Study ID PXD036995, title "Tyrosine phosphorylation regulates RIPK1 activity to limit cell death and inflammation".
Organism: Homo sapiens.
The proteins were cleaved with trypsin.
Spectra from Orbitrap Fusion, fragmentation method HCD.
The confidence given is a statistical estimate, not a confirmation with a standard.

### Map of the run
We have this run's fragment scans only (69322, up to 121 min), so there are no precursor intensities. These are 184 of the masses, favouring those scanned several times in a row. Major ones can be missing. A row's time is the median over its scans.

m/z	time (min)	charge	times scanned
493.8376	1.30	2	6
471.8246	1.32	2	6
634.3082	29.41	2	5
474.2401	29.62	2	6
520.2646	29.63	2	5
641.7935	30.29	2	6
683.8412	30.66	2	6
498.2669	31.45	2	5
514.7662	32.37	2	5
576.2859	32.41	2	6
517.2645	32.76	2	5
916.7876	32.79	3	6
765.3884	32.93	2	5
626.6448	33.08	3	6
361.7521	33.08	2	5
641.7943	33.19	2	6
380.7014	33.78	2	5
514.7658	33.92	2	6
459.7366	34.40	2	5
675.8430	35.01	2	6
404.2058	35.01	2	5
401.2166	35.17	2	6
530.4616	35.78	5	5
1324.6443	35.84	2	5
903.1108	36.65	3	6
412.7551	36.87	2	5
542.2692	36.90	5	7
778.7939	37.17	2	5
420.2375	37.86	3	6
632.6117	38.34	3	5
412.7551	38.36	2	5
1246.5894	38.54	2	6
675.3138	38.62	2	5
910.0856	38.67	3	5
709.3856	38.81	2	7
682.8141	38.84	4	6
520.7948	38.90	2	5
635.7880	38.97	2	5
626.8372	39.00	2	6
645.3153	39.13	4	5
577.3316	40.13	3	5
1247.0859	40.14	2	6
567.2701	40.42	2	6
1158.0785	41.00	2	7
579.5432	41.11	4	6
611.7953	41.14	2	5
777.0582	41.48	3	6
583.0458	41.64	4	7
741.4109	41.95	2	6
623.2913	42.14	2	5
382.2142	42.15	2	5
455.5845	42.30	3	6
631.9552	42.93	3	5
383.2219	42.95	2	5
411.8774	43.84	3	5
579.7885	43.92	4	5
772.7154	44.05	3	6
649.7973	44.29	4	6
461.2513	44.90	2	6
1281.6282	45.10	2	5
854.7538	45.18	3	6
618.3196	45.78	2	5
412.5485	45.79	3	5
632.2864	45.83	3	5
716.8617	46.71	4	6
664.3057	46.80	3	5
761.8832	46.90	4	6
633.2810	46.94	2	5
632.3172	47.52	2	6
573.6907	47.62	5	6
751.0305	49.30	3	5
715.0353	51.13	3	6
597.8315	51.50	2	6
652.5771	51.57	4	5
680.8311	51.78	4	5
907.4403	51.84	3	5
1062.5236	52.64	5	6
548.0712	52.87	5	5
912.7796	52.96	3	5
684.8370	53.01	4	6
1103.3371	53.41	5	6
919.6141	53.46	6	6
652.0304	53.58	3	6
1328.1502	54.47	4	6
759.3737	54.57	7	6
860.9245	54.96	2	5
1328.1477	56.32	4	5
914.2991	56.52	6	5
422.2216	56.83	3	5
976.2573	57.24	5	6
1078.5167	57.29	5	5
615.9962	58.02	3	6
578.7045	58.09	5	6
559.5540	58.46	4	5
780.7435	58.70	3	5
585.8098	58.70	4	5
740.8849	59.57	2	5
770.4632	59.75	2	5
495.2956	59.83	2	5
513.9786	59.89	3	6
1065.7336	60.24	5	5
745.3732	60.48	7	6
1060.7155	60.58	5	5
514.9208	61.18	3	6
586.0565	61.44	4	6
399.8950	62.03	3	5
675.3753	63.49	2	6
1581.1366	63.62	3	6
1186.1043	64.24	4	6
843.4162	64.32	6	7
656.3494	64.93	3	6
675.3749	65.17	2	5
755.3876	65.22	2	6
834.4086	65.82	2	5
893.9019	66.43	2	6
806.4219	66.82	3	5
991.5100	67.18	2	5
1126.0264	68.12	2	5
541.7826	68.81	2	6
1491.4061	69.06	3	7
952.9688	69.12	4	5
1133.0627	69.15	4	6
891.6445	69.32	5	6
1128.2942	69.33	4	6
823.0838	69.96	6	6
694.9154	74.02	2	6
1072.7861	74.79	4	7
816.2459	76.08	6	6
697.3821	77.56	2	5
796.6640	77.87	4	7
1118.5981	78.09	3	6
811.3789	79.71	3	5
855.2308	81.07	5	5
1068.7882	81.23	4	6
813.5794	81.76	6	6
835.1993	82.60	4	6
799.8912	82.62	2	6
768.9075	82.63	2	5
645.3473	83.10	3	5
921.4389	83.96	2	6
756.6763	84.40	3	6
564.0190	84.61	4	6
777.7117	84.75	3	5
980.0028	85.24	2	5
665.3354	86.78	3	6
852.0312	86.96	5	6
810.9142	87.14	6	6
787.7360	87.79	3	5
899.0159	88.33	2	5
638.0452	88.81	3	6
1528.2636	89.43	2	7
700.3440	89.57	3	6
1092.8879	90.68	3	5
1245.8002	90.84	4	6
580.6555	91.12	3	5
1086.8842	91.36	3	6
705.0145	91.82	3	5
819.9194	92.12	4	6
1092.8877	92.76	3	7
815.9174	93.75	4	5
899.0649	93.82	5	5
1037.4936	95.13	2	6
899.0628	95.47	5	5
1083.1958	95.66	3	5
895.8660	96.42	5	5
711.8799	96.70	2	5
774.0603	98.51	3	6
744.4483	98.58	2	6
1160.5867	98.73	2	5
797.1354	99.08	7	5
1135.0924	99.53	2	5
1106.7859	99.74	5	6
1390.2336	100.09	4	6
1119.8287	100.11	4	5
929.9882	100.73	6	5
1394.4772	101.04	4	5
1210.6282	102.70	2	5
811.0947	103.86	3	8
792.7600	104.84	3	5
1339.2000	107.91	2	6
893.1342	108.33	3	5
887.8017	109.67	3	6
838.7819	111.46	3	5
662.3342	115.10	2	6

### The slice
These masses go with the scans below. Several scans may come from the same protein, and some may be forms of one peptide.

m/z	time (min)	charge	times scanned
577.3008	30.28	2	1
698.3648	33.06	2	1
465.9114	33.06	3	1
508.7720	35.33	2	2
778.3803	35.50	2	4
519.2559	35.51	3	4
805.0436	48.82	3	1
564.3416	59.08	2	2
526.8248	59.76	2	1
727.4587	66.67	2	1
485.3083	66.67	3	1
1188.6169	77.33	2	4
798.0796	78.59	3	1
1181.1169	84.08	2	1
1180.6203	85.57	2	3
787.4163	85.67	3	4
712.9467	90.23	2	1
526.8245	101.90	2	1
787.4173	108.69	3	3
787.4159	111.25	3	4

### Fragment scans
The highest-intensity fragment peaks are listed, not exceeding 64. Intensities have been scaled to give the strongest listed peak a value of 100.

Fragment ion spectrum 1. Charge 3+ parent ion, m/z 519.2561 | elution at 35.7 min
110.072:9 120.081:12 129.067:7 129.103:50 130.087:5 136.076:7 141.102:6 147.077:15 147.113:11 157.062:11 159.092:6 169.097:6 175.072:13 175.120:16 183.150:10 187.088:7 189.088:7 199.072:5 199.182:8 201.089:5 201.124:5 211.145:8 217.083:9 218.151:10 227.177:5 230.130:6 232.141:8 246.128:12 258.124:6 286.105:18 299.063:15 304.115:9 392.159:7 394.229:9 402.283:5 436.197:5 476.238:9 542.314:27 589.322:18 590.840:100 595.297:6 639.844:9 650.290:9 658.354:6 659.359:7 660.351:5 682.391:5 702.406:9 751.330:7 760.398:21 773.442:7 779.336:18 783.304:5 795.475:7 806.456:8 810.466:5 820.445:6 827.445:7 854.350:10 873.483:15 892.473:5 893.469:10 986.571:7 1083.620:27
Labelled peaks: 147.113 y1 +K, 218.151 y2 +A, 476.238 y4 +EE, 589.322 y5 +L, 702.406 y6 +L, 773.442 y7 +A, 392.159 b6(2+), 854.350 b7 +A, 129.103 y1-H2O, 130.087 y1-NH3, 201.124 y2-NH3, 246.128 a2, 110.072 immonium H
Rank 1: C(cam)IEHNEALLEEAK
Estimated confidence: high, 99%
Competing matches: nothing close
From: Receptor-interacting serine/threonine-protein kinase 1 (RIPK1, Q13546)

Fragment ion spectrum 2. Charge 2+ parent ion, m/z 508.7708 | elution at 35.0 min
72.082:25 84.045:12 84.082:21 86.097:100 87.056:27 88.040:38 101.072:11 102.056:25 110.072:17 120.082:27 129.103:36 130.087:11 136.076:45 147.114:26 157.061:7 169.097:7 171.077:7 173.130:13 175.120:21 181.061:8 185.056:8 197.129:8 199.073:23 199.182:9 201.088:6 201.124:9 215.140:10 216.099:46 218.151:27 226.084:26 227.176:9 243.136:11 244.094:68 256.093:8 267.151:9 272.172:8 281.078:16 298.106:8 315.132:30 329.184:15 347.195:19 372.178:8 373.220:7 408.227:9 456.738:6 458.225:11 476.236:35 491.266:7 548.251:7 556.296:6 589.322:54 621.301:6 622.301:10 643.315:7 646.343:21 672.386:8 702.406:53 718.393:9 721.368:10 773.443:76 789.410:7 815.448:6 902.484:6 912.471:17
Relative to scan 1, this peptide measures about 539.22 Da lighter. The peaks in common include scan 1's y1, y2, y4, y5, y6 and y7. Moved by the same mass: scan 1's b7 to 315.132 (b3 here).
Labelled peaks: 147.114 y1 +K, 218.151 y2 +A, 347.195 y3 +E, 476.236 y4 +E, 589.322 y5 +L, 702.406 y6 +L, 773.443 y7 +A, 902.484 y8 +E, 244.094 b2 +NE, 315.132 b3 +A, 129.103 y1-H2O, 130.087 y1-NH3, 201.124 y2-NH3, 329.184 y3-H2O, 458.225 y4-H2O, 226.084 b2-H2O, 298.106 b3-NH3, 87.056 a1, 216.099 a2, 199.182 internal LL-CO, 201.088 internal EA, 215.140 internal LE-CO, 227.176 internal LL, 243.136 internal LE, 372.178 internal LEE, 84.045 immonium E-H2O, 84.082 immonium K-NH3, 86.097 immonium L/I, 102.056 immonium E
Rank 1: NEALLEEAK
Estimated confidence: high, 99%
Competing matches: nothing close
From: Receptor-interacting serine/threonine-protein kinase 1 (RIPK1, Q13546)

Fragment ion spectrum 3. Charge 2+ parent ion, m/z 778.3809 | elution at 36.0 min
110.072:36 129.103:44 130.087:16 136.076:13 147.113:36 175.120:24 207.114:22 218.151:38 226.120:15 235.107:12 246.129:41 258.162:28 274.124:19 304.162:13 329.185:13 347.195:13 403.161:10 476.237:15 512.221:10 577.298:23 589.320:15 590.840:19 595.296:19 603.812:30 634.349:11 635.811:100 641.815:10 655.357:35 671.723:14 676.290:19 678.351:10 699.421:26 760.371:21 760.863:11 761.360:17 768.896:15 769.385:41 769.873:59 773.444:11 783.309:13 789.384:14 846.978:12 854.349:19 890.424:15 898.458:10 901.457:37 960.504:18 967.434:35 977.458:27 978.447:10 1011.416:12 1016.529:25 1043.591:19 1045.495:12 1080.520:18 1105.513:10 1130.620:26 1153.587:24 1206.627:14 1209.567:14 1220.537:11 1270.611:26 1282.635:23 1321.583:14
The same neutral mass as scan 1, at another charge and at about the same time. The peaks in common include that scan's b7, y1, y2, y4, y5 and y7.
Labelled peaks: 147.113 y1 +K, 218.151 y2 +A, 347.195 y3 +E, 476.237 y4 +E, 589.320 y5 +L, 773.444 y7 +AL, 1016.529 y9 +NE, 1153.587 y10 +H, 577.298 y10(2+), 1282.635 y11 +E, 641.815 y11(2+), 274.124 b2 +C(cam)I, 403.161 b3 +E, 783.309 b6 +HNE, 854.349 b7 +A, 967.434 b8 +L, 1080.520 b9 +L, 1209.567 b10 +E, 129.103 y1-H2O, 130.087 y1-NH3, 329.185 y3-H2O, 1321.583 b11-NH3, 246.129 a2, 769.873 precursor-NH3(2+), 110.072 immonium H
Rank 1: C(cam)IEHNEALLEEAK
Estimated confidence: high, 99%
Competing matches: nothing close
From: Receptor-interacting serine/threonine-protein kinase 1 (RIPK1, Q13546)

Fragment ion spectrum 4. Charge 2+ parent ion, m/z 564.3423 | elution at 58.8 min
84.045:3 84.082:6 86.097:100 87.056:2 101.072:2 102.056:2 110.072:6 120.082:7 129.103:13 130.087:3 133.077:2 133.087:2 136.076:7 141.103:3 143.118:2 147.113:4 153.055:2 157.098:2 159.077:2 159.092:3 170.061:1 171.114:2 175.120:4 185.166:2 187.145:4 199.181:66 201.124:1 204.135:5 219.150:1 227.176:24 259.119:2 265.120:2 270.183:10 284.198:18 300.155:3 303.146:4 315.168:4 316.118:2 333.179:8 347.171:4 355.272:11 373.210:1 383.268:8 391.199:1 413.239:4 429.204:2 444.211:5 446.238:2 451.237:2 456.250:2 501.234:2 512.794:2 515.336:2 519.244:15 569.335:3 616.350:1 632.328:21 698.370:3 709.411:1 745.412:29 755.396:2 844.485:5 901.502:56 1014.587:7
Labelled peaks: 147.113 y1 +K, 204.135 y2 +G, 333.179 y3 +E, 519.244 y4 +E(cam), 632.328 y5 +I, 745.412 y6 +I, 373.210 y6(2+), 844.485 y7 +V, 901.502 y8 +G, 1014.587 y9 +L, 227.176 b2 +LL, 284.198 b3 +G, 383.268 b4 +V, 129.103 y1-H2O, 130.087 y1-NH3, 315.168 y3-H2O, 501.234 y4-H2O, 199.181 a2, 355.272 a4, 143.118 internal LG-CO, 157.098 internal GV, 171.114 internal LG, 270.183 internal LGV, 300.155 internal IE(cam), 316.118 internal E(cam)E, 413.239 internal IIE(cam), 84.045 immonium E-H2O, 84.082 immonium K-NH3, 86.097 immonium L/I, 102.056 immonium E
Rank 1: LLGVIIE(cam)EGK
Estimated confidence: medium, 75%
Competing matches: another sequence or form [very low, 25%]
From: Receptor-interacting serine/threonine-protein kinase 1 (RIPK1, Q13546), if the peptide is right

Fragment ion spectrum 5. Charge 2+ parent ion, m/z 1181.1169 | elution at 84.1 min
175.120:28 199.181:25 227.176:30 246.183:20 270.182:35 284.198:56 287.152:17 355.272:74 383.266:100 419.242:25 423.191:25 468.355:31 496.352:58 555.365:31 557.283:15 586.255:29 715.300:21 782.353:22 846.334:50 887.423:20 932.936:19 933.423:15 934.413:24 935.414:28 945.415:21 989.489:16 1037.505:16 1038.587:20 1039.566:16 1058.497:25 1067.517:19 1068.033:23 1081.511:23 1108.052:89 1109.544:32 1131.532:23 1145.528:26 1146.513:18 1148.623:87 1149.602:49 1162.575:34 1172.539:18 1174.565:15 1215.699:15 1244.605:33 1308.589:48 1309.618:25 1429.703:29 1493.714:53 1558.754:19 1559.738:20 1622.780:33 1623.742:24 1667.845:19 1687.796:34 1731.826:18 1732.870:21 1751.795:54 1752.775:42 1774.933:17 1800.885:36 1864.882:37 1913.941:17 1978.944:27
Labelled peaks: 423.191 y3 +M(ox)EK, 586.255 y4 +Y, 715.300 y5 +E, 846.334 y6 +M, 945.415 y7 +V, 1058.497 y8 +L, 1145.528 y9 +S, 1308.589 y10 +Y, 1493.714 y12 +GK, 1751.795 y14 +EE, 1864.882 y15 +I, 932.936 y15(2+), 989.489 y16(2+) +I, 1067.517 y18(2+) +GV, 227.176 b2 +LL, 284.198 b3 +G, 383.266 b4 +V, 496.352 b5 +I, 1215.699 b11, 1429.703 y12-CH4SO, 1558.754 y13-CH4SO, 1687.796 y14-CH4SO, 1800.885 y15-CH4SO, 199.181 a2, 355.272 a4, 468.355 a5, 1148.623 precursor-CH4SO(2+), 270.182 internal LGV
Rank 1: LLGVIIEEGKYSLVMEYM(ox)EK picked at isotope +1
Estimated confidence: high, 99%
Competing matches: nothing close
From: Receptor-interacting serine/threonine-protein kinase 1 (RIPK1, Q13546)

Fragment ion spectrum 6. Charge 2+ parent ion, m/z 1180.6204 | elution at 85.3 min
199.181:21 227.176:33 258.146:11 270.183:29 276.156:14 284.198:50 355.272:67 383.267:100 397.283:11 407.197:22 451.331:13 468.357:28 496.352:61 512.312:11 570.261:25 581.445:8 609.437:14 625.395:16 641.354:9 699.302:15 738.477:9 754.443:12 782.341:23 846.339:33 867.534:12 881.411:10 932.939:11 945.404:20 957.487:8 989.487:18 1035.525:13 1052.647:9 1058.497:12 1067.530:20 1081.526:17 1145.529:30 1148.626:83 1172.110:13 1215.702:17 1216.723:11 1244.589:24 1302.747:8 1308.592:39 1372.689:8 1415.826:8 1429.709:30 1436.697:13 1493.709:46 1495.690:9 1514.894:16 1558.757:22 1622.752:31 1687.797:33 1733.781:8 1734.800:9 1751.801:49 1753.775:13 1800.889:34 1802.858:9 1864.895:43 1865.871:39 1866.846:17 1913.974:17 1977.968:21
Labelled peaks: 276.156 y2 +EK, 407.197 y3 +M, 570.261 y4 +Y, 699.302 y5 +E, 846.339 y6 +M(ox), 945.404 y7 +V, 1058.497 y8 +L, 1145.529 y9 +S, 1308.592 y10 +Y, 1436.697 y11 +K, 1493.709 y12 +G, 1622.752 y13 +E, 1751.801 y14 +E, 1864.895 y15 +I, 932.939 y15(2+), 1977.968 y16 +I, 989.487 y16(2+), 1067.530 y18(2+) +GV, 227.176 b2 +LL, 284.198 b3 +G, 383.267 b4 +V, 496.352 b5 +I, 609.437 b6 +I, 738.477 b7 +E, 867.534 b8 +E, 1052.647 b10 +GK, 1215.702 b11 +Y, 1302.747 b12 +S, 1415.826 b13 +L, 1514.894 b14 +V, 258.146 y2-H2O, 782.341 y6-CH4SO, 881.411 y7-CH4SO, 1081.526 y9-CH4SO, 1244.589 y10-CH4SO, 1372.689 y11-CH4SO, 1429.709 y12-CH4SO, 1558.757 y13-CH4SO, 1687.797 y14-CH4SO, 1733.781 y14-H2O, 1800.889 y15-CH4SO, 1913.974 y16-CH4SO, 957.487 y16-CH4SO(2+), 1035.525 y18-CH4SO(2+), 199.181 a2, 355.272 a4, 468.357 a5, 581.445 a6, 1172.110 precursor-NH3(2+), 270.183 internal LGV
Rank 1: LLGVIIEEGKYSLVM(ox)EYMEK
Estimated confidence: high, 99%
Competing matches: nothing close
From: Receptor-interacting serine/threonine-protein kinase 1 (RIPK1, Q13546)

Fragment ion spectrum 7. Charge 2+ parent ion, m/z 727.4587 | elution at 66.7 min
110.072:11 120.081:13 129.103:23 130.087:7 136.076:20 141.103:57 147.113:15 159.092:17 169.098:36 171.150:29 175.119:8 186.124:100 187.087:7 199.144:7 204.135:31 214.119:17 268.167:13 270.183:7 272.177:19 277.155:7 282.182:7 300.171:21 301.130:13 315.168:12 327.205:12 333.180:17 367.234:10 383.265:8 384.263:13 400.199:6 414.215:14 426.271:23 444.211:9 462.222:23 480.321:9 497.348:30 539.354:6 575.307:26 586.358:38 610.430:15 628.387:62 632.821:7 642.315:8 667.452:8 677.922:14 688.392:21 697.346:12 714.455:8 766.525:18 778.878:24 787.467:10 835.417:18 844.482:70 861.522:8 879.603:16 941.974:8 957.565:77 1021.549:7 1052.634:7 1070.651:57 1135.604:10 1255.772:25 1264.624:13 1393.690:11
Labelled peaks: 147.113 y1 +K, 204.135 y2 +G, 333.180 y3 +E, 462.222 y4 +E, 575.307 y5 +I, 688.392 y6 +I, 787.467 y7 +V, 844.482 y8 +G, 957.565 y9 +L, 1070.651 y10 +L, 1255.772 y11 +K(cam), 628.387 y11(2+), 677.922 y12(2+) +V, 199.144 b2 +VV, 384.263 b3 +K(cam), 497.348 b4 +L, 610.430 b5 +L, 667.452 b6 +G, 766.525 b7 +V, 879.603 b8 +I, 129.103 y1-H2O, 130.087 y1-NH3, 186.124 y2-H2O, 315.168 y3-H2O, 444.211 y4-H2O, 1052.634 y10-H2O, 367.234 b3-NH3, 480.321 b4-NH3, 171.150 a2, 270.183 internal LGV, 383.265 internal LLGV
Rank 1: VVK(cam)LLGVIIEEGK
Estimated confidence: fairly high, 90%
Competing matches: nothing close
From: Receptor-interacting serine/threonine-protein kinase 1 (RIPK1, Q13546)

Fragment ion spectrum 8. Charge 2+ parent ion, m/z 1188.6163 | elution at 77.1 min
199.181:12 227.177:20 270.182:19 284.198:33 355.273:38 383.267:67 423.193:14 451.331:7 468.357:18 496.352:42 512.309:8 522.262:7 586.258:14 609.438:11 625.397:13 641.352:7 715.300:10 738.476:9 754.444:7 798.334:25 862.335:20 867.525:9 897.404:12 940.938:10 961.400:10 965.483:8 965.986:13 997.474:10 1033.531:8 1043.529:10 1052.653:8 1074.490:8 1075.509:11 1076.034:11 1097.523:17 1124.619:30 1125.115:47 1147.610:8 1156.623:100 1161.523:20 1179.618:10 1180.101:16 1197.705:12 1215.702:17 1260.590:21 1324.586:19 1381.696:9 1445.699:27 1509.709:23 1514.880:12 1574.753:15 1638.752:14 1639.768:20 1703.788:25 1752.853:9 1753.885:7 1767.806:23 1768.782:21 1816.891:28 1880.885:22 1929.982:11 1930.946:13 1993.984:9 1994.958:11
Compared with scan 6, the neutral mass is about 15.99 Da heavier. The peaks in common include that scan's b4, b5, b6, b7, b8, b10, b11 and b14. Moved by the same mass: that scan's y3 to 423.193, y4 to 586.258, y5 to 715.300, y6 to 862.335, y7 to 961.400.
Labelled peaks: 423.193 y3 +M(ox)EK, 586.258 y4 +Y, 715.300 y5 +E, 862.335 y6 +M(ox), 961.400 y7 +V, 1074.490 y8 +L, 1161.523 y9 +S, 1324.586 y10 +Y, 1509.709 y12 +GK, 1638.752 y13 +E, 1767.806 y14 +E, 1880.885 y15 +I, 940.938 y15(2+), 1993.984 y16 +I, 997.474 y16(2+), 227.177 b2 +LL, 284.198 b3 +G, 383.267 b4 +V, 496.352 b5 +I, 609.438 b6 +I, 738.476 b7 +E, 867.525 b8 +E, 1052.653 b10 +GK, 1215.702 b11 +Y, 1514.880 b14 +SLV, 522.262 y4-CH4SO, 798.334 y6-CH4SO, 897.404 y7-CH4SO, 1097.523 y9-CH4SO, 1260.590 y10-CH4SO, 1445.699 y12-CH4SO, 1574.753 y13-CH4SO, 1703.788 y14-CH4SO, 965.483 y16-CH4SO(2+), 1197.705 b11-H2O, 199.181 a2, 355.273 a4, 468.357 a5, 1179.618 precursor-H2O(2+), 1180.101 precursor-NH3(2+), 270.182 internal LGV, 965.986 y16-CH4SO(2+) 13C, 1639.768 y13 13C
Rank 1: LLGVIIEEGKYSLVM(ox)EYM(ox)EK
Estimated confidence: high, 99%
Competing matches: nothing close
From: Receptor-interacting serine/threonine-protein kinase 1 (RIPK1, Q13546)

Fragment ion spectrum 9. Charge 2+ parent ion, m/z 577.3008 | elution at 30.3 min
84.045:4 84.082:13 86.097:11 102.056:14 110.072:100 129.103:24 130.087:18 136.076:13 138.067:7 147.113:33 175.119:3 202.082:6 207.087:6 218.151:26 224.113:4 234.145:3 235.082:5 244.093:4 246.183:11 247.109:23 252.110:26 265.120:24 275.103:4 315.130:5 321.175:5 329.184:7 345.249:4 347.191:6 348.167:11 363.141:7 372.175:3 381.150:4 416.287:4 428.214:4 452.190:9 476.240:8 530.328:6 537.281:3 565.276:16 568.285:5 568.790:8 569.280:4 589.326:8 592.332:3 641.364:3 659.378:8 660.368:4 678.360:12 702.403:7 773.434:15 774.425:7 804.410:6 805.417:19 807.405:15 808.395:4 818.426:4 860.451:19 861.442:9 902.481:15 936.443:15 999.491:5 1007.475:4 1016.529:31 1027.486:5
Against scan 2, the neutral mass is about 137.06 Da heavier. Shared peaks include scan 2's y1, y2, y3, y4, y5, y6, y7 and y8. Shifted by that mass: that scan's b2 to 381.150 (b3 here), b3 to 452.190 (b4 here).
Labelled peaks: 147.113 y1 +K, 218.151 y2 +A, 347.191 y3 +E, 476.240 y4 +E, 589.326 y5 +L, 702.403 y6 +L, 773.434 y7 +A, 902.481 y8 +E, 1016.529 y9 +N, 252.110 b2 +HN, 381.150 b3 +E, 452.190 b4 +A, 565.276 b5 +L, 678.360 b6 +L, 807.405 b7 +E, 936.443 b8 +E, 1007.475 b9 +A, 129.103 y1-H2O, 130.087 y1-NH3, 329.184 y3-H2O, 999.491 y9-NH3, 235.082 b2-NH3, 363.141 b3-H2O, 224.113 a2, 537.281 a5, 568.285 precursor-H2O(2+), 568.790 precursor-NH3(2+), 244.093 internal NE, 315.130 internal NEA, 428.214 internal NEAL, 84.045 immonium E-H2O, 84.082 immonium K-NH3, 86.097 immonium L/I, 102.056 immonium E, 110.072 immonium H
Rank 1: HNEALLEEAK
Estimated confidence: high, 99%
Competing matches: nothing close
From: Receptor-interacting serine/threonine-protein kinase 1 (RIPK1, Q13546)

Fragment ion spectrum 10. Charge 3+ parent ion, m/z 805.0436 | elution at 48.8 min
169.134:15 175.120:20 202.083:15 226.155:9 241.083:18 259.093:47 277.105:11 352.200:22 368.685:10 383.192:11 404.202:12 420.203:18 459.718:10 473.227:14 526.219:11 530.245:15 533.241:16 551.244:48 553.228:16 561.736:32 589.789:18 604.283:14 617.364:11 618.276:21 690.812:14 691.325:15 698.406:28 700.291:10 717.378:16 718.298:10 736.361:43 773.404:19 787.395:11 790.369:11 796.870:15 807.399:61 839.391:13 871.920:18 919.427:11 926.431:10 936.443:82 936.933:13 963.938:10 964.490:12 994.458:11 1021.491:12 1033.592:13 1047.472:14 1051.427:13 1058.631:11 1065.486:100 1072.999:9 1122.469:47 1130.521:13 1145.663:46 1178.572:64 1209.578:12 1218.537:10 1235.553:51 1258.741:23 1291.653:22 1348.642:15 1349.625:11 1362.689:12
Labelled peaks: 175.120 y1 +R, 420.203 y3 +MN, 551.244 y4 +M, 736.361 y5 +K(cam), 368.685 y5(2+), 807.399 y6 +A, 404.202 y6(2+), 936.443 y7 +E, 1065.486 y8 +E, 533.241 y8(2+), 1178.572 y9 +L, 589.789 y9(2+), 1291.653 y10 +L, 1362.689 y11 +A, 871.920 y14(2+) +HNE, 1072.999 y17(2+) +C(cam)IE, 1051.427 b9, 526.219 b9(2+), 1122.469 b10 +A, 561.736 b10(2+), 1235.553 b11 +L, 618.276 b11(2+), 1348.642 b12 +L, 839.391 b15(2+) +EEA, 790.369 y6-NH3, 459.718 y7-H2O(2+), 1047.472 y8-H2O, 553.228 b10-NH3(2+), 1218.537 b11-NH3, 241.083 internal EE-H2O, 259.093 internal EE
Rank 1: GPNC(cam)IEHNEALLEEAK(cam)MMNR
Estimated confidence: fairly high, 90%
Competing matches: nothing close
From: Receptor-interacting serine/threonine-protein kinase 1 (RIPK1, Q13546)

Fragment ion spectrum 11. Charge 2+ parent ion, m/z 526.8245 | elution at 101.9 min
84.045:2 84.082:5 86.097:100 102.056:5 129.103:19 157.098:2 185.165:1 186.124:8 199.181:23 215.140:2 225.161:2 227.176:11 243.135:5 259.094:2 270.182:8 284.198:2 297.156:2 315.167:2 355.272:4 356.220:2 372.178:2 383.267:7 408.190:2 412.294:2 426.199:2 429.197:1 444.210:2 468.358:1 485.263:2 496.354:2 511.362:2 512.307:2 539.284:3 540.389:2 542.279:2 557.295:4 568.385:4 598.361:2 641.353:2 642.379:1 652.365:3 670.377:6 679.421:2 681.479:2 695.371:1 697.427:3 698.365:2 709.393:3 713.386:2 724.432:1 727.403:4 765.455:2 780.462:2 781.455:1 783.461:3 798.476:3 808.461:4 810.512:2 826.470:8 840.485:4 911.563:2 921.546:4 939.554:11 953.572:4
Labelled peaks: -
Rank 1: no peptide assigned

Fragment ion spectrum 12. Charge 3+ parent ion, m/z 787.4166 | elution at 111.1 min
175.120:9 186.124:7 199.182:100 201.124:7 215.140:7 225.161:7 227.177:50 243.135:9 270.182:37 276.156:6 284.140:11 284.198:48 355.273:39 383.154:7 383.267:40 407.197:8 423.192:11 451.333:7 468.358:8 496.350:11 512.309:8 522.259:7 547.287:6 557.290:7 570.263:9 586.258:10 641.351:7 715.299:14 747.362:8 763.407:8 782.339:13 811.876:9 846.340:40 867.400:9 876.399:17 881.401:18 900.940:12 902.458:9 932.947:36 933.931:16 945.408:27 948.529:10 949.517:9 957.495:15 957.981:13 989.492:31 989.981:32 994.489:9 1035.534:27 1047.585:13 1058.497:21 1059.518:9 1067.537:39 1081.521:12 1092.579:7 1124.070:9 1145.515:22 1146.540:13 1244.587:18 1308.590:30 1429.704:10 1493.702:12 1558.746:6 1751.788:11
The same neutral mass as scan 6, in a different charge state, but 26 min later. A modification may sit on another residue here, which would move the fragments between the two sites. The peaks in common include that scan's y8, y9, y10, y12, y14, y15(2+), y16(2+) and y18(2+).
Labelled peaks: 276.156 y2 +EK, 423.192 y3 +M(ox), 586.258 y4 +Y, 715.299 y5 +E, 846.340 y6 +M, 945.408 y7 +V, 1058.497 y8 +L, 1145.515 y9 +S, 1308.590 y10 +Y, 1493.702 y12 +GK, 747.362 y12(2+), 811.876 y13(2+) +E, 1751.788 y14 +E, 876.399 y14(2+), 932.947 y15(2+) +I, 989.492 y16(2+) +I, 1067.537 y18(2+) +GV, 1124.070 y19(2+) +L, 227.177 b2 +LL, 284.198 b3 +G, 383.267 b4 +V, 496.350 b5 +I, 522.259 y4-CH4SO, 782.339 y6-CH4SO, 994.489 y8-CH4SO, 1081.521 y9-CH4SO, 1244.587 y10-CH4SO, 1429.704 y12-CH4SO, 1558.746 y13-CH4SO, 867.400 y14-H2O(2+), 900.940 y15-CH4SO(2+), 1035.534 y18-CH4SO(2+), 199.182 a2, 355.273 a4, 468.358 a5, 186.124 internal GK, 201.124 internal SL, 215.140 internal IE-CO, 243.135 internal IE, 270.182 internal LGV
Rank 1: LLGVIIEEGKYSLVMEYM(ox)EK
Estimated confidence: high, 98%
Competing matches: nothing close
From: Receptor-interacting serine/threonine-protein kinase 1 (RIPK1, Q13546)

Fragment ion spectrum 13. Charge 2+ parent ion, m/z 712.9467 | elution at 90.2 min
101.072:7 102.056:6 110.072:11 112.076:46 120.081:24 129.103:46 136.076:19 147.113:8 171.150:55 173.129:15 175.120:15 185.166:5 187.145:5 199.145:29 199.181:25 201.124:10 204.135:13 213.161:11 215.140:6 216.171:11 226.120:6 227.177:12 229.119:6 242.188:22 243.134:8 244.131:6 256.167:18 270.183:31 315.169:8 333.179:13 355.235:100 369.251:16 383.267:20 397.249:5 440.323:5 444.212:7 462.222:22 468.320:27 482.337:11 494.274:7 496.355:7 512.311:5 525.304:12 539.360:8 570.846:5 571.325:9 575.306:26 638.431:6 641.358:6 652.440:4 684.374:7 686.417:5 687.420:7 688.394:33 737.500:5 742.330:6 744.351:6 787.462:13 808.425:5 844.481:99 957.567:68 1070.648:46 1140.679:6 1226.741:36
Relative to scan 7, the neutral mass is about 29.02 Da lighter. Shared peaks include that scan's y3, y4, y5, y6, y7, y8, y9 and y10. Moved by the same mass: scan 7's b3 to 355.235, b4 to 468.320, b6 to 638.431, b7 to 737.500, y11 to 1226.741.
Labelled peaks: 147.113 y1 +K, 204.135 y2 +G, 333.179 y3 +E, 462.222 y4 +E, 575.306 y5 +I, 688.394 y6 +I, 787.462 y7 +V, 844.481 y8 +G, 957.567 y9 +L, 1070.648 y10 +L, 1226.741 y11 +K(fo), 199.145 b2 +VV, 355.235 b3 +K(fo), 468.320 b4 +L, 638.431 b6 +LG, 737.500 b7 +V, 369.251 b7(2+), 482.337 b9(2+) +II, 129.103 y1-H2O, 315.169 y3-H2O, 444.212 y4-H2O, 171.150 a2, 440.323 a4, 185.166 internal VI-CO, 199.181 internal LL-CO, 213.161 internal VI, 215.140 internal IE-CO, 227.177 internal LL, 242.188 internal K(fo)L-CO, 243.134 internal IE, 256.167 internal VK(fo), 270.183 internal K(fo)L, 383.267 internal K(fo)LL, 102.056 immonium E
Rank 1: VVK(fo)LLGVIIEEGK
Estimated confidence: fairly high, 90%
Competing matches: nothing close
From: Receptor-interacting serine/threonine-protein kinase 1 (RIPK1, Q13546)

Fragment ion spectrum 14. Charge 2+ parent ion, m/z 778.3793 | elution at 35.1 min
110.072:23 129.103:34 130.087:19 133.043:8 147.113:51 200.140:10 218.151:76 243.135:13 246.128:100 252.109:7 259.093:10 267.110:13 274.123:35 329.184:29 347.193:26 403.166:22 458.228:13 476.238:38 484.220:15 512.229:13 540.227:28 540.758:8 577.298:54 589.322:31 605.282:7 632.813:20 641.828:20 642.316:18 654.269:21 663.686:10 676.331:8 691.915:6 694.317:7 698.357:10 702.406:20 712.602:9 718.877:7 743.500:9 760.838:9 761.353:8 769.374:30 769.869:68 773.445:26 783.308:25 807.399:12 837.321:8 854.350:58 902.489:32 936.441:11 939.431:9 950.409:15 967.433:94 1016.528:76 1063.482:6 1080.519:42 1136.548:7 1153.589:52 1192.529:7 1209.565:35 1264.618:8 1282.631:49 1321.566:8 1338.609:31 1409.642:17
The same neutral mass as scan 1, in a different charge state. Recurring here: that scan's b7, y1, y2, y4, y5, y6 and y7.
Labelled peaks: 147.113 y1 +K, 218.151 y2 +A, 347.193 y3 +E, 476.238 y4 +E, 589.322 y5 +L, 702.406 y6 +L, 773.445 y7 +A, 902.489 y8 +E, 1016.528 y9 +N, 1153.589 y10 +H, 577.298 y10(2+), 1282.631 y11 +E, 698.357 y12(2+) +I, 274.123 b2 +C(cam)I, 403.166 b3 +E, 540.227 b4 +H, 654.269 b5 +N, 783.308 b6 +E, 854.350 b7 +A, 967.433 b8 +L, 484.220 b8(2+), 1080.519 b9 +L, 540.758 b9(2+), 1209.565 b10 +E, 605.282 b10(2+), 1338.609 b11 +E, 1409.642 b12 +A, 129.103 y1-H2O, 130.087 y1-NH3, 200.140 y2-H2O, 329.184 y3-H2O, 458.228 y4-H2O, 1264.618 y11-H2O, 632.813 y11-H2O(2+), 837.321 b7-NH3, 950.409 b8-NH3, 1063.482 b9-NH3, 1192.529 b10-NH3, 1321.566 b11-NH3, 133.043 a1, 246.128 a2, 512.229 a4, 769.374 precursor-H2O(2+), 769.869 precursor-NH3(2+), 243.135 internal IE, 252.109 internal HN, 259.093 internal EE, 267.110 internal EH, 110.072 immonium H
Rank 1: C(cam)IEHNEALLEEAK
Estimated confidence: high, 99%
Competing matches: nothing close
From: Receptor-interacting serine/threonine-protein kinase 1 (RIPK1, Q13546)

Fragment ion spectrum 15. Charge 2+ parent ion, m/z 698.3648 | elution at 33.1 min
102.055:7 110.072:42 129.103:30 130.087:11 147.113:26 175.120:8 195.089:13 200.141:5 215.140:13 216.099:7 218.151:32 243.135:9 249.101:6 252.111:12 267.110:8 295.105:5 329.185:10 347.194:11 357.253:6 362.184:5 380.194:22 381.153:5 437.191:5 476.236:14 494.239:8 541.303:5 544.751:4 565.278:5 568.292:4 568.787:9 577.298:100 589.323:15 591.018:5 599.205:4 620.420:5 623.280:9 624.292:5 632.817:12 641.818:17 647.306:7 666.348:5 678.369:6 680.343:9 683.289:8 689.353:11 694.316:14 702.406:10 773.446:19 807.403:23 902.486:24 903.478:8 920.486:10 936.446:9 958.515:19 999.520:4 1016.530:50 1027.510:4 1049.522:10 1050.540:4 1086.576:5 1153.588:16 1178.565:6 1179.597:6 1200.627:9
Relative to scan 14, the neutral mass is about 160.03 Da lighter. Shared peaks include scan 14's y4, y5, y6, y7, y8, y9, y10 and y10(2+). Moved by the same mass: that scan's b3 to 243.135 (b2 here), b4 to 380.194 (b3 here), b5 to 494.239 (b4 here), b6 to 623.280 (b5 here), b7 to 694.316 (b6 here).
Labelled peaks: 147.113 y1 +K, 218.151 y2 +A, 347.194 y3 +E, 476.236 y4 +E, 589.323 y5 +L, 702.406 y6 +L, 773.446 y7 +A, 902.486 y8 +E, 1016.530 y9 +N, 1153.588 y10 +H, 577.298 y10(2+), 641.818 y11(2+) +E, 243.135 b2 +IE, 380.194 b3 +H, 494.239 b4 +N, 623.280 b5 +E, 694.316 b6 +A, 807.403 b7 +L, 920.486 b8 +L, 1049.522 b9 +E, 1178.565 b10 +E, 129.103 y1-H2O, 130.087 y1-NH3, 200.141 y2-H2O, 329.185 y3-H2O, 568.292 y10-H2O(2+), 568.787 y10-NH3(2+), 632.817 y11-H2O(2+), 362.184 b3-H2O, 215.140 a2, 689.353 precursor-H2O(2+), 249.101 internal EH-H2O, 252.111 internal HN, 267.110 internal EH, 381.153 internal EHN, 102.055 immonium E, 110.072 immonium H
Rank 1: IEHNEALLEEAK
Estimated confidence: high, 99%
Competing matches: nothing close
From: Receptor-interacting serine/threonine-protein kinase 1 (RIPK1, Q13546)

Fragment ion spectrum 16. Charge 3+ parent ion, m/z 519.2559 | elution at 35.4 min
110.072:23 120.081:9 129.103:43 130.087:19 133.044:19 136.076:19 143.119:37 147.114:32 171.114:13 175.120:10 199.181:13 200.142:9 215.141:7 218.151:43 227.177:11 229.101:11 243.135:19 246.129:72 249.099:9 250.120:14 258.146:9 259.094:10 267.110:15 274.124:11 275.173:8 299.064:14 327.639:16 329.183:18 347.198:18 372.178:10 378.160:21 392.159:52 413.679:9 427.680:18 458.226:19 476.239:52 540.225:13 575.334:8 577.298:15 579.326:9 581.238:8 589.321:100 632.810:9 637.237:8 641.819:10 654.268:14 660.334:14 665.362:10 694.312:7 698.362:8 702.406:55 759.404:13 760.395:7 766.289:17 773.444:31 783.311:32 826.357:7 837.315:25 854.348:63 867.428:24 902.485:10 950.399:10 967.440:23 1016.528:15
Same precursor as scan 1 and at about the same time. Recurring here: that scan's b6(2+), b7, y1, y2, y4, y5, y6 and y7.
Labelled peaks: 147.114 y1 +K, 218.151 y2 +A, 347.198 y3 +E, 476.239 y4 +E, 589.321 y5 +L, 702.406 y6 +L, 773.444 y7 +A, 902.485 y8 +E, 1016.528 y9 +N, 577.298 y10(2+) +H, 641.819 y11(2+) +E, 698.362 y12(2+) +I, 274.124 b2 +C(cam)I, 540.225 b4 +EH, 654.268 b5 +N, 327.639 b5(2+), 783.311 b6 +E, 392.159 b6(2+), 854.348 b7 +A, 427.680 b7(2+), 967.440 b8 +L, 129.103 y1-H2O, 130.087 y1-NH3, 200.142 y2-H2O, 329.183 y3-H2O, 458.226 y4-H2O, 632.810 y11-H2O(2+), 637.237 b5-NH3, 766.289 b6-NH3, 837.315 b7-NH3, 950.399 b8-NH3, 133.044 a1, 246.129 a2, 826.357 a7, 199.181 internal LL-CO, 215.141 internal IE-CO, 227.177 internal LL, 243.135 internal IE, 249.099 internal EH-H2O, 259.094 internal EE, 267.110 internal EH, 372.178 internal LEE, 110.072 immonium H
Rank 1: C(cam)IEHNEALLEEAK
Estimated confidence: high, 99%
Competing matches: nothing close
From: Receptor-interacting serine/threonine-protein kinase 1 (RIPK1, Q13546)

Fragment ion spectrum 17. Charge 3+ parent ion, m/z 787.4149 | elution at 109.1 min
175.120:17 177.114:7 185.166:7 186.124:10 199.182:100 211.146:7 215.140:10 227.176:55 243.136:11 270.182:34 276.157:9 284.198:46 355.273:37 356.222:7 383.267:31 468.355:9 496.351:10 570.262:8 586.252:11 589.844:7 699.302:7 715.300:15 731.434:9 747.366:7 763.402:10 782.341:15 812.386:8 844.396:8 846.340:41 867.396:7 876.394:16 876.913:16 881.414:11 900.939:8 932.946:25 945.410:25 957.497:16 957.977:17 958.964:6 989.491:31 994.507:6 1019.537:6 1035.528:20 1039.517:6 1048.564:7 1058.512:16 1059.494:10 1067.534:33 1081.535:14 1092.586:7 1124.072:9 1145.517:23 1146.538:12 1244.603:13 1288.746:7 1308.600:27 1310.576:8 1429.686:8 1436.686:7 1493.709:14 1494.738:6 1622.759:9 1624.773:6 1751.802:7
Same neutral mass as scan 6, in a different charge state, but 24 min later. A modification may sit on another residue here, which would move the fragments between the two sites. Shared peaks include scan 6's y10, y11, y12, y13, y14, y15(2+), y16(2+) and y18(2+).
Labelled peaks: 276.157 y2 +EK, 586.252 y4 +YM(ox), 715.300 y5 +E, 846.340 y6 +M, 945.410 y7 +V, 1145.517 y9 +SL, 1308.600 y10 +Y, 1436.686 y11 +K, 1493.709 y12 +G, 747.366 y12(2+), 1622.759 y13 +E, 1751.802 y14 +E, 876.394 y14(2+), 932.946 y15(2+) +I, 989.491 y16(2+) +I, 1067.534 y18(2+) +GV, 1124.072 y19(2+) +L, 227.176 b2 +LL, 284.198 b3 +G, 383.267 b4 +V, 496.351 b5 +I, 782.341 y6-CH4SO, 881.414 y7-CH4SO, 1081.535 y9-CH4SO, 867.396 y14-H2O(2+), 900.939 y15-CH4SO(2+), 1035.528 y18-CH4SO(2+), 199.182 a2, 355.273 a4, 468.355 a5, 186.124 internal GK, 215.140 internal IE-CO, 243.136 internal IE, 270.182 internal LGV, 356.222 internal IIE
Rank 1: LLGVIIEEGKYSLVMEYM(ox)EK
Estimated confidence: medium, 75%
Competing matches: LLGVIIEEGKYSLVM(ox)EYMEK [very low, 25%]
These differ only in where the modification sits.
From: Receptor-interacting serine/threonine-protein kinase 1 (RIPK1, Q13546)

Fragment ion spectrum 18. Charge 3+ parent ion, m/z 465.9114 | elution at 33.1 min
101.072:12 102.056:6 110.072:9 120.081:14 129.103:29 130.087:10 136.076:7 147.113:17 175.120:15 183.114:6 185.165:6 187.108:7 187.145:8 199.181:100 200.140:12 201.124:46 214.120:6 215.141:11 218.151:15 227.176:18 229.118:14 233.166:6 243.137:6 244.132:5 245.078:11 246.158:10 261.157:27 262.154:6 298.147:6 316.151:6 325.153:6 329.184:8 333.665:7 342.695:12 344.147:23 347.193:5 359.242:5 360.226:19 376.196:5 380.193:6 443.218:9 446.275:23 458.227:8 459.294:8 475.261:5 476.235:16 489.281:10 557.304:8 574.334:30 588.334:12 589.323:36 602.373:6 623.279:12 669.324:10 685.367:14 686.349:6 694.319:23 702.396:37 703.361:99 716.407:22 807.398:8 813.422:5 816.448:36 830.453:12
The same neutral mass as scan 15, at another charge and at about the same time. The peaks in common include that scan's b6, b7, y1, y2, y3, y4, y5 and y6.
Labelled peaks: 147.113 y1 +K, 218.151 y2 +A, 347.193 y3 +E, 476.235 y4 +E, 589.323 y5 +L, 702.396 y6 +L, 243.137 b2 +IE, 380.193 b3 +H, 623.279 b5 +NE, 694.319 b6 +A, 807.398 b7 +L, 129.103 y1-H2O, 130.087 y1-NH3, 200.140 y2-H2O, 201.124 y2-NH3, 329.184 y3-H2O, 458.227 y4-H2O, 685.367 y6-NH3, 342.695 y6-H2O(2+), 215.141 a2, 443.218 internal LEEA, 102.056 immonium E, 110.072 immonium H
Rank 1: IEHNEALLEEAK
Estimated confidence: high, 99%
Competing matches: nothing close
From: Receptor-interacting serine/threonine-protein kinase 1 (RIPK1, Q13546)

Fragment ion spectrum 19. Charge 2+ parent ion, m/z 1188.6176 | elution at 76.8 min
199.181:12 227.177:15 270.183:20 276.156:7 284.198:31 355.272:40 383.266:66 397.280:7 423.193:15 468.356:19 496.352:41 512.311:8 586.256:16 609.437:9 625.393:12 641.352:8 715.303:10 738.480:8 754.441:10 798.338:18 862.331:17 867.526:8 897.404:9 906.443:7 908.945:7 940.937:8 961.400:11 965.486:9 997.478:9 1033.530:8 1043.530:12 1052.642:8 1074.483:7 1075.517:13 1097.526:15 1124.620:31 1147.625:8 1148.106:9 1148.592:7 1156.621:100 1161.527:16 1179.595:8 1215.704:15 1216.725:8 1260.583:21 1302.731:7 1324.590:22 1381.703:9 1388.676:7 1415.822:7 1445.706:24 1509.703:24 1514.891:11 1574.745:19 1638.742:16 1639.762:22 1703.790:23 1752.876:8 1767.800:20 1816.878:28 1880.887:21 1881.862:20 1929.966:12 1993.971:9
Same precursor as scan 8 and at about the same time. The peaks in common include that scan's y10, y12, y13, y14, y15, y15(2+), y16 and y16(2+).
Labelled peaks: 276.156 y2 +EK, 423.193 y3 +M(ox), 586.256 y4 +Y, 715.303 y5 +E, 862.331 y6 +M(ox), 961.400 y7 +V, 1074.483 y8 +L, 1161.527 y9 +S, 1324.590 y10 +Y, 1509.703 y12 +GK, 1638.742 y13 +E, 1767.800 y14 +E, 1880.887 y15 +I, 940.937 y15(2+), 1993.971 y16 +I, 997.478 y16(2+), 1075.517 y18(2+) +GV, 227.177 b2 +LL, 284.198 b3 +G, 383.266 b4 +V, 496.352 b5 +I, 609.437 b6 +I, 738.480 b7 +E, 867.526 b8 +E, 1052.642 b10 +GK, 1215.704 b11 +Y, 1302.731 b12 +S, 1415.822 b13 +L, 1514.891 b14 +V, 798.338 y6-CH4SO, 897.404 y7-CH4SO, 1097.526 y9-CH4SO, 1260.583 y10-CH4SO, 1388.676 y11-CH4SO, 1445.706 y12-CH4SO, 1574.745 y13-CH4SO, 1703.790 y14-CH4SO, 1816.878 y15-CH4SO, 908.945 y15-CH4SO(2+), 1929.966 y16-CH4SO, 965.486 y16-CH4SO(2+), 1043.530 y18-CH4SO(2+), 199.181 a2, 355.272 a4, 468.356 a5, 1156.621 precursor-CH4SO(2+), 1179.595 precursor-H2O(2+), 270.183 internal LGV
Rank 1: LLGVIIEEGKYSLVM(ox)EYM(ox)EK
Estimated confidence: high, 99%
Competing matches: nothing close
From: Receptor-interacting serine/threonine-protein kinase 1 (RIPK1, Q13546)

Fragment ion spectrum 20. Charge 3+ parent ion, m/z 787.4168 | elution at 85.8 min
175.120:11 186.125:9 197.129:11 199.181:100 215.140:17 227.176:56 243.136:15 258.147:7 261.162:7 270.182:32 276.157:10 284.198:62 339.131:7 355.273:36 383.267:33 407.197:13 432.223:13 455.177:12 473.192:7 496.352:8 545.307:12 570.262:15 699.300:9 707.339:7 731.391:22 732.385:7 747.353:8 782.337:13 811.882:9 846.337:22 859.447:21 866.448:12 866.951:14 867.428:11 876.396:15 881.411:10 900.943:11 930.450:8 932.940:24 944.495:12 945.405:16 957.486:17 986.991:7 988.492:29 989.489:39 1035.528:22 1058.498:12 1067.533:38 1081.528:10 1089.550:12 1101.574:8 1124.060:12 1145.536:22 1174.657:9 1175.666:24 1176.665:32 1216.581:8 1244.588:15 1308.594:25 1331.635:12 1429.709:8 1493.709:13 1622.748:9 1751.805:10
The same precursor as scan 12, but 25 min earlier. A modification may sit on another residue here, which would move the fragments between the two sites. Shared peaks include that scan's y12(2+), y13(2+), y14, y14(2+), y15(2+), y16(2+), y18(2+) and y19(2+).
Labelled peaks: 276.157 y2 +EK, 407.197 y3 +M, 570.262 y4 +Y, 699.300 y5 +E, 846.337 y6 +M(ox), 945.405 y7 +V, 1058.498 y8 +L, 1145.536 y9 +S, 1308.594 y10 +Y, 1493.709 y12 +GK, 747.353 y12(2+), 1622.748 y13 +E, 811.882 y13(2+), 1751.805 y14 +E, 876.396 y14(2+), 932.940 y15(2+) +I, 989.489 y16(2+) +I, 1067.533 y18(2+) +GV, 1124.060 y19(2+) +L, 227.176 b2 +LL, 284.198 b3 +G, 383.267 b4 +V, 496.352 b5 +I, 258.147 y2-H2O, 782.337 y6-CH4SO, 881.411 y7-CH4SO, 1081.528 y9-CH4SO, 1244.588 y10-CH4SO, 1429.709 y12-CH4SO, 900.943 y15-CH4SO(2+), 957.486 y16-CH4SO(2+), 1035.528 y18-CH4SO(2+), 199.181 a2, 355.273 a4, 186.125 internal GK, 215.140 internal IE-CO, 243.136 internal IE, 270.182 internal LGV
Rank 1: LLGVIIEEGKYSLVM(ox)EYMEK
Estimated confidence: high, 99%
Competing matches: nothing close
From: Receptor-interacting serine/threonine-protein kinase 1 (RIPK1, Q13546)

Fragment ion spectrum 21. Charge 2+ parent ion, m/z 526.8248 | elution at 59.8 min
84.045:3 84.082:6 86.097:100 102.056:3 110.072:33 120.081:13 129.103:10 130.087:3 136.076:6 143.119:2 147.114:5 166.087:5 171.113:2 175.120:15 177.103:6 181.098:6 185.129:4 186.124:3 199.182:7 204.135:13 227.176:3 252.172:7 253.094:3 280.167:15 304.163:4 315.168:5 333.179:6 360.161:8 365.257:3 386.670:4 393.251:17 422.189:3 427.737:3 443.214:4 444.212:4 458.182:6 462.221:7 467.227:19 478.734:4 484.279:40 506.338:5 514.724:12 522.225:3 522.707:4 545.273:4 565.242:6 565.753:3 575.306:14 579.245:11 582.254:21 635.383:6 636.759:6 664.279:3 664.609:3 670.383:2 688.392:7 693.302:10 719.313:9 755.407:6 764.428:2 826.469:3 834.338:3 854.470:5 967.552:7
Labelled peaks: -
Rank 1: no confident match

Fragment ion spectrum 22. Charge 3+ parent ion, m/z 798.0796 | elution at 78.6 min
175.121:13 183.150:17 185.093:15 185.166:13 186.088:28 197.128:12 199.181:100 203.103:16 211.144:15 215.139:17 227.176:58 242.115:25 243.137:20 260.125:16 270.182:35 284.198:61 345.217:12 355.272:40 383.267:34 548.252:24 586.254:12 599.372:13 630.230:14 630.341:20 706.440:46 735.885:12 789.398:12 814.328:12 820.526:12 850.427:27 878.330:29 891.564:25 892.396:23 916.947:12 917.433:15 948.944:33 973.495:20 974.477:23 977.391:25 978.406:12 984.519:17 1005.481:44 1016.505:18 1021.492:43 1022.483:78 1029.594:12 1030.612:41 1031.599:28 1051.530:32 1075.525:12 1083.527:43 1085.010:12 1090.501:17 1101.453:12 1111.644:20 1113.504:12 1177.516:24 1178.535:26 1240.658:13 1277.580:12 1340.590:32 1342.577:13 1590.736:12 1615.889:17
Relative to scan 19, this peptide measures about 16.00 Da heavier. Shared peaks include scan 19's b2, b3, b4 and y4. Moved by the same mass, divided by the ion's charge: that scan's y6 to 878.330, y7 to 977.391, y9 to 1177.516, y10 to 1340.590, y15(2+) to 948.944.
Labelled peaks: 586.254 y4, 878.330 y6 +M(diox)E, 977.391 y7 +V, 1177.516 y9 +SL, 1340.590 y10 +Y, 892.396 y14(2+), 948.944 y15(2+) +I, 1005.481 y16(2+) +I, 1083.527 y18(2+) +GV, 227.176 b2 +LL, 284.198 b3 +G, 383.267 b4 +V, 814.328 y6-CH4SO, 1590.736 y13-CH4SO, 1051.530 y18-CH4SO(2+), 199.181 a2, 355.272 a4, 270.182 internal LGV
Rank 1: LLGVIIEEGKYSLVM(diox)EYM(ox)EK
Estimated confidence: fairly high, 90%
Competing matches: nothing close
From: Receptor-interacting serine/threonine-protein kinase 1 (RIPK1, Q13546)

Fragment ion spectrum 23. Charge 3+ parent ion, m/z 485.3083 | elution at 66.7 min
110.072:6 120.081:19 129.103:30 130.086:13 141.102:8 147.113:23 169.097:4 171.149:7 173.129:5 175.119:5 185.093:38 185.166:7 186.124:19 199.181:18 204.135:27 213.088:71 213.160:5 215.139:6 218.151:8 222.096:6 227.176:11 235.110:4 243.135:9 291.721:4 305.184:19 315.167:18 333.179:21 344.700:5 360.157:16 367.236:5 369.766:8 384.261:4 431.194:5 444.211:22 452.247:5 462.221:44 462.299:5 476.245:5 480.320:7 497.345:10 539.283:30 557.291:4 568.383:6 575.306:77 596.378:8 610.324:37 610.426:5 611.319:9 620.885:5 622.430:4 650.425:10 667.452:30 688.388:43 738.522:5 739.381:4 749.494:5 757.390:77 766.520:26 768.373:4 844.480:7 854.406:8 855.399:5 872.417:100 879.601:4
The same neutral mass as scan 7, at another charge and at about the same time. The peaks in common include scan 7's b8, y1, y2, y3, y4, y5, y6 and y8.
Labelled peaks: 147.113 y1 +K, 204.135 y2 +G, 333.179 y3 +E, 462.221 y4 +E, 575.306 y5 +I, 688.388 y6 +I, 344.700 y6(2+), 844.480 y8 +GV, 384.261 b3 +VVK(cam), 497.345 b4 +L, 610.426 b5 +L, 667.452 b6 +G, 766.520 b7 +V, 879.601 b8 +I, 129.103 y1-H2O, 130.086 y1-NH3, 186.124 y2-H2O, 315.167 y3-H2O, 444.211 y4-H2O, 557.291 y5-H2O, 367.236 b3-NH3, 480.320 b4-NH3, 650.425 b6-NH3, 749.494 b7-NH3, 171.149 a2, 738.522 a7
Rank 1: VVK(cam)LLGVIIEEGK
Estimated confidence: low, 55%
Competing matches: (cam)-VVKLLGVIIEEGK [very low, 15%]; another sequence or form [very low, 30%]
These differ only in where the modification sits.
From: Receptor-interacting serine/threonine-protein kinase 1 (RIPK1, Q13546), if the peptide is right

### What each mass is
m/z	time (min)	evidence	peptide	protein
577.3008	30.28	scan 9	HNEALLEEAK	RIPK1
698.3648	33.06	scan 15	IEHNEALLEEAK	RIPK1
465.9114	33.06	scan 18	IEHNEALLEEAK	RIPK1
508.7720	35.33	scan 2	NEALLEEAK	RIPK1
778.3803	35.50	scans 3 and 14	C(cam)IEHNEALLEEAK	RIPK1
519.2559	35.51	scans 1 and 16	C(cam)IEHNEALLEEAK	RIPK1
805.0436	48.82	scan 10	GPNC(cam)IEHNEALLEEAK(cam)MMNR	RIPK1
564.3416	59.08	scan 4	LLGVIIE(cam)EGK (uncertain)	RIPK1, if the peptide is right
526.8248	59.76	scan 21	not assigned	-
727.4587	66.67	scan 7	VVK(cam)LLGVIIEEGK	RIPK1
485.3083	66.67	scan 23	VVK(cam)LLGVIIEEGK (uncertain)	RIPK1, if the peptide is right
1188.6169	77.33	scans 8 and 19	LLGVIIEEGKYSLVM(ox)EYM(ox)EK	RIPK1
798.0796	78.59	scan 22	LLGVIIEEGKYSLVM(diox)EYM(ox)EK	RIPK1
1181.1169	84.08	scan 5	LLGVIIEEGKYSLVMEYM(ox)EK picked at isotope +1	RIPK1
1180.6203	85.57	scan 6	LLGVIIEEGKYSLVM(ox)EYMEK	RIPK1
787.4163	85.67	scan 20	LLGVIIEEGKYSLVM(ox)EYMEK	RIPK1
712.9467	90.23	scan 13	VVK(fo)LLGVIIEEGK	RIPK1
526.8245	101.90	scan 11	not assigned	-
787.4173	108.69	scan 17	LLGVIIEEGKYSLVMEYM(ox)EK (site uncertain)	RIPK1
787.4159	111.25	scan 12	LLGVIIEEGKYSLVMEYM(ox)EK	RIPK1

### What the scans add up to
- Scans 1, 2, 3, 5, 6, 7, 8, 9, 10, 12, 13, 14, 15, 16, 17, 18, 19, 20 and 22: 7 peptides of Receptor-interacting serine/threonine-protein kinase 1 (RIPK1, Q13546). These scans cover residues 50-69 and 75-97 of its 671 residues. Scans 4 and 23 may belong here too.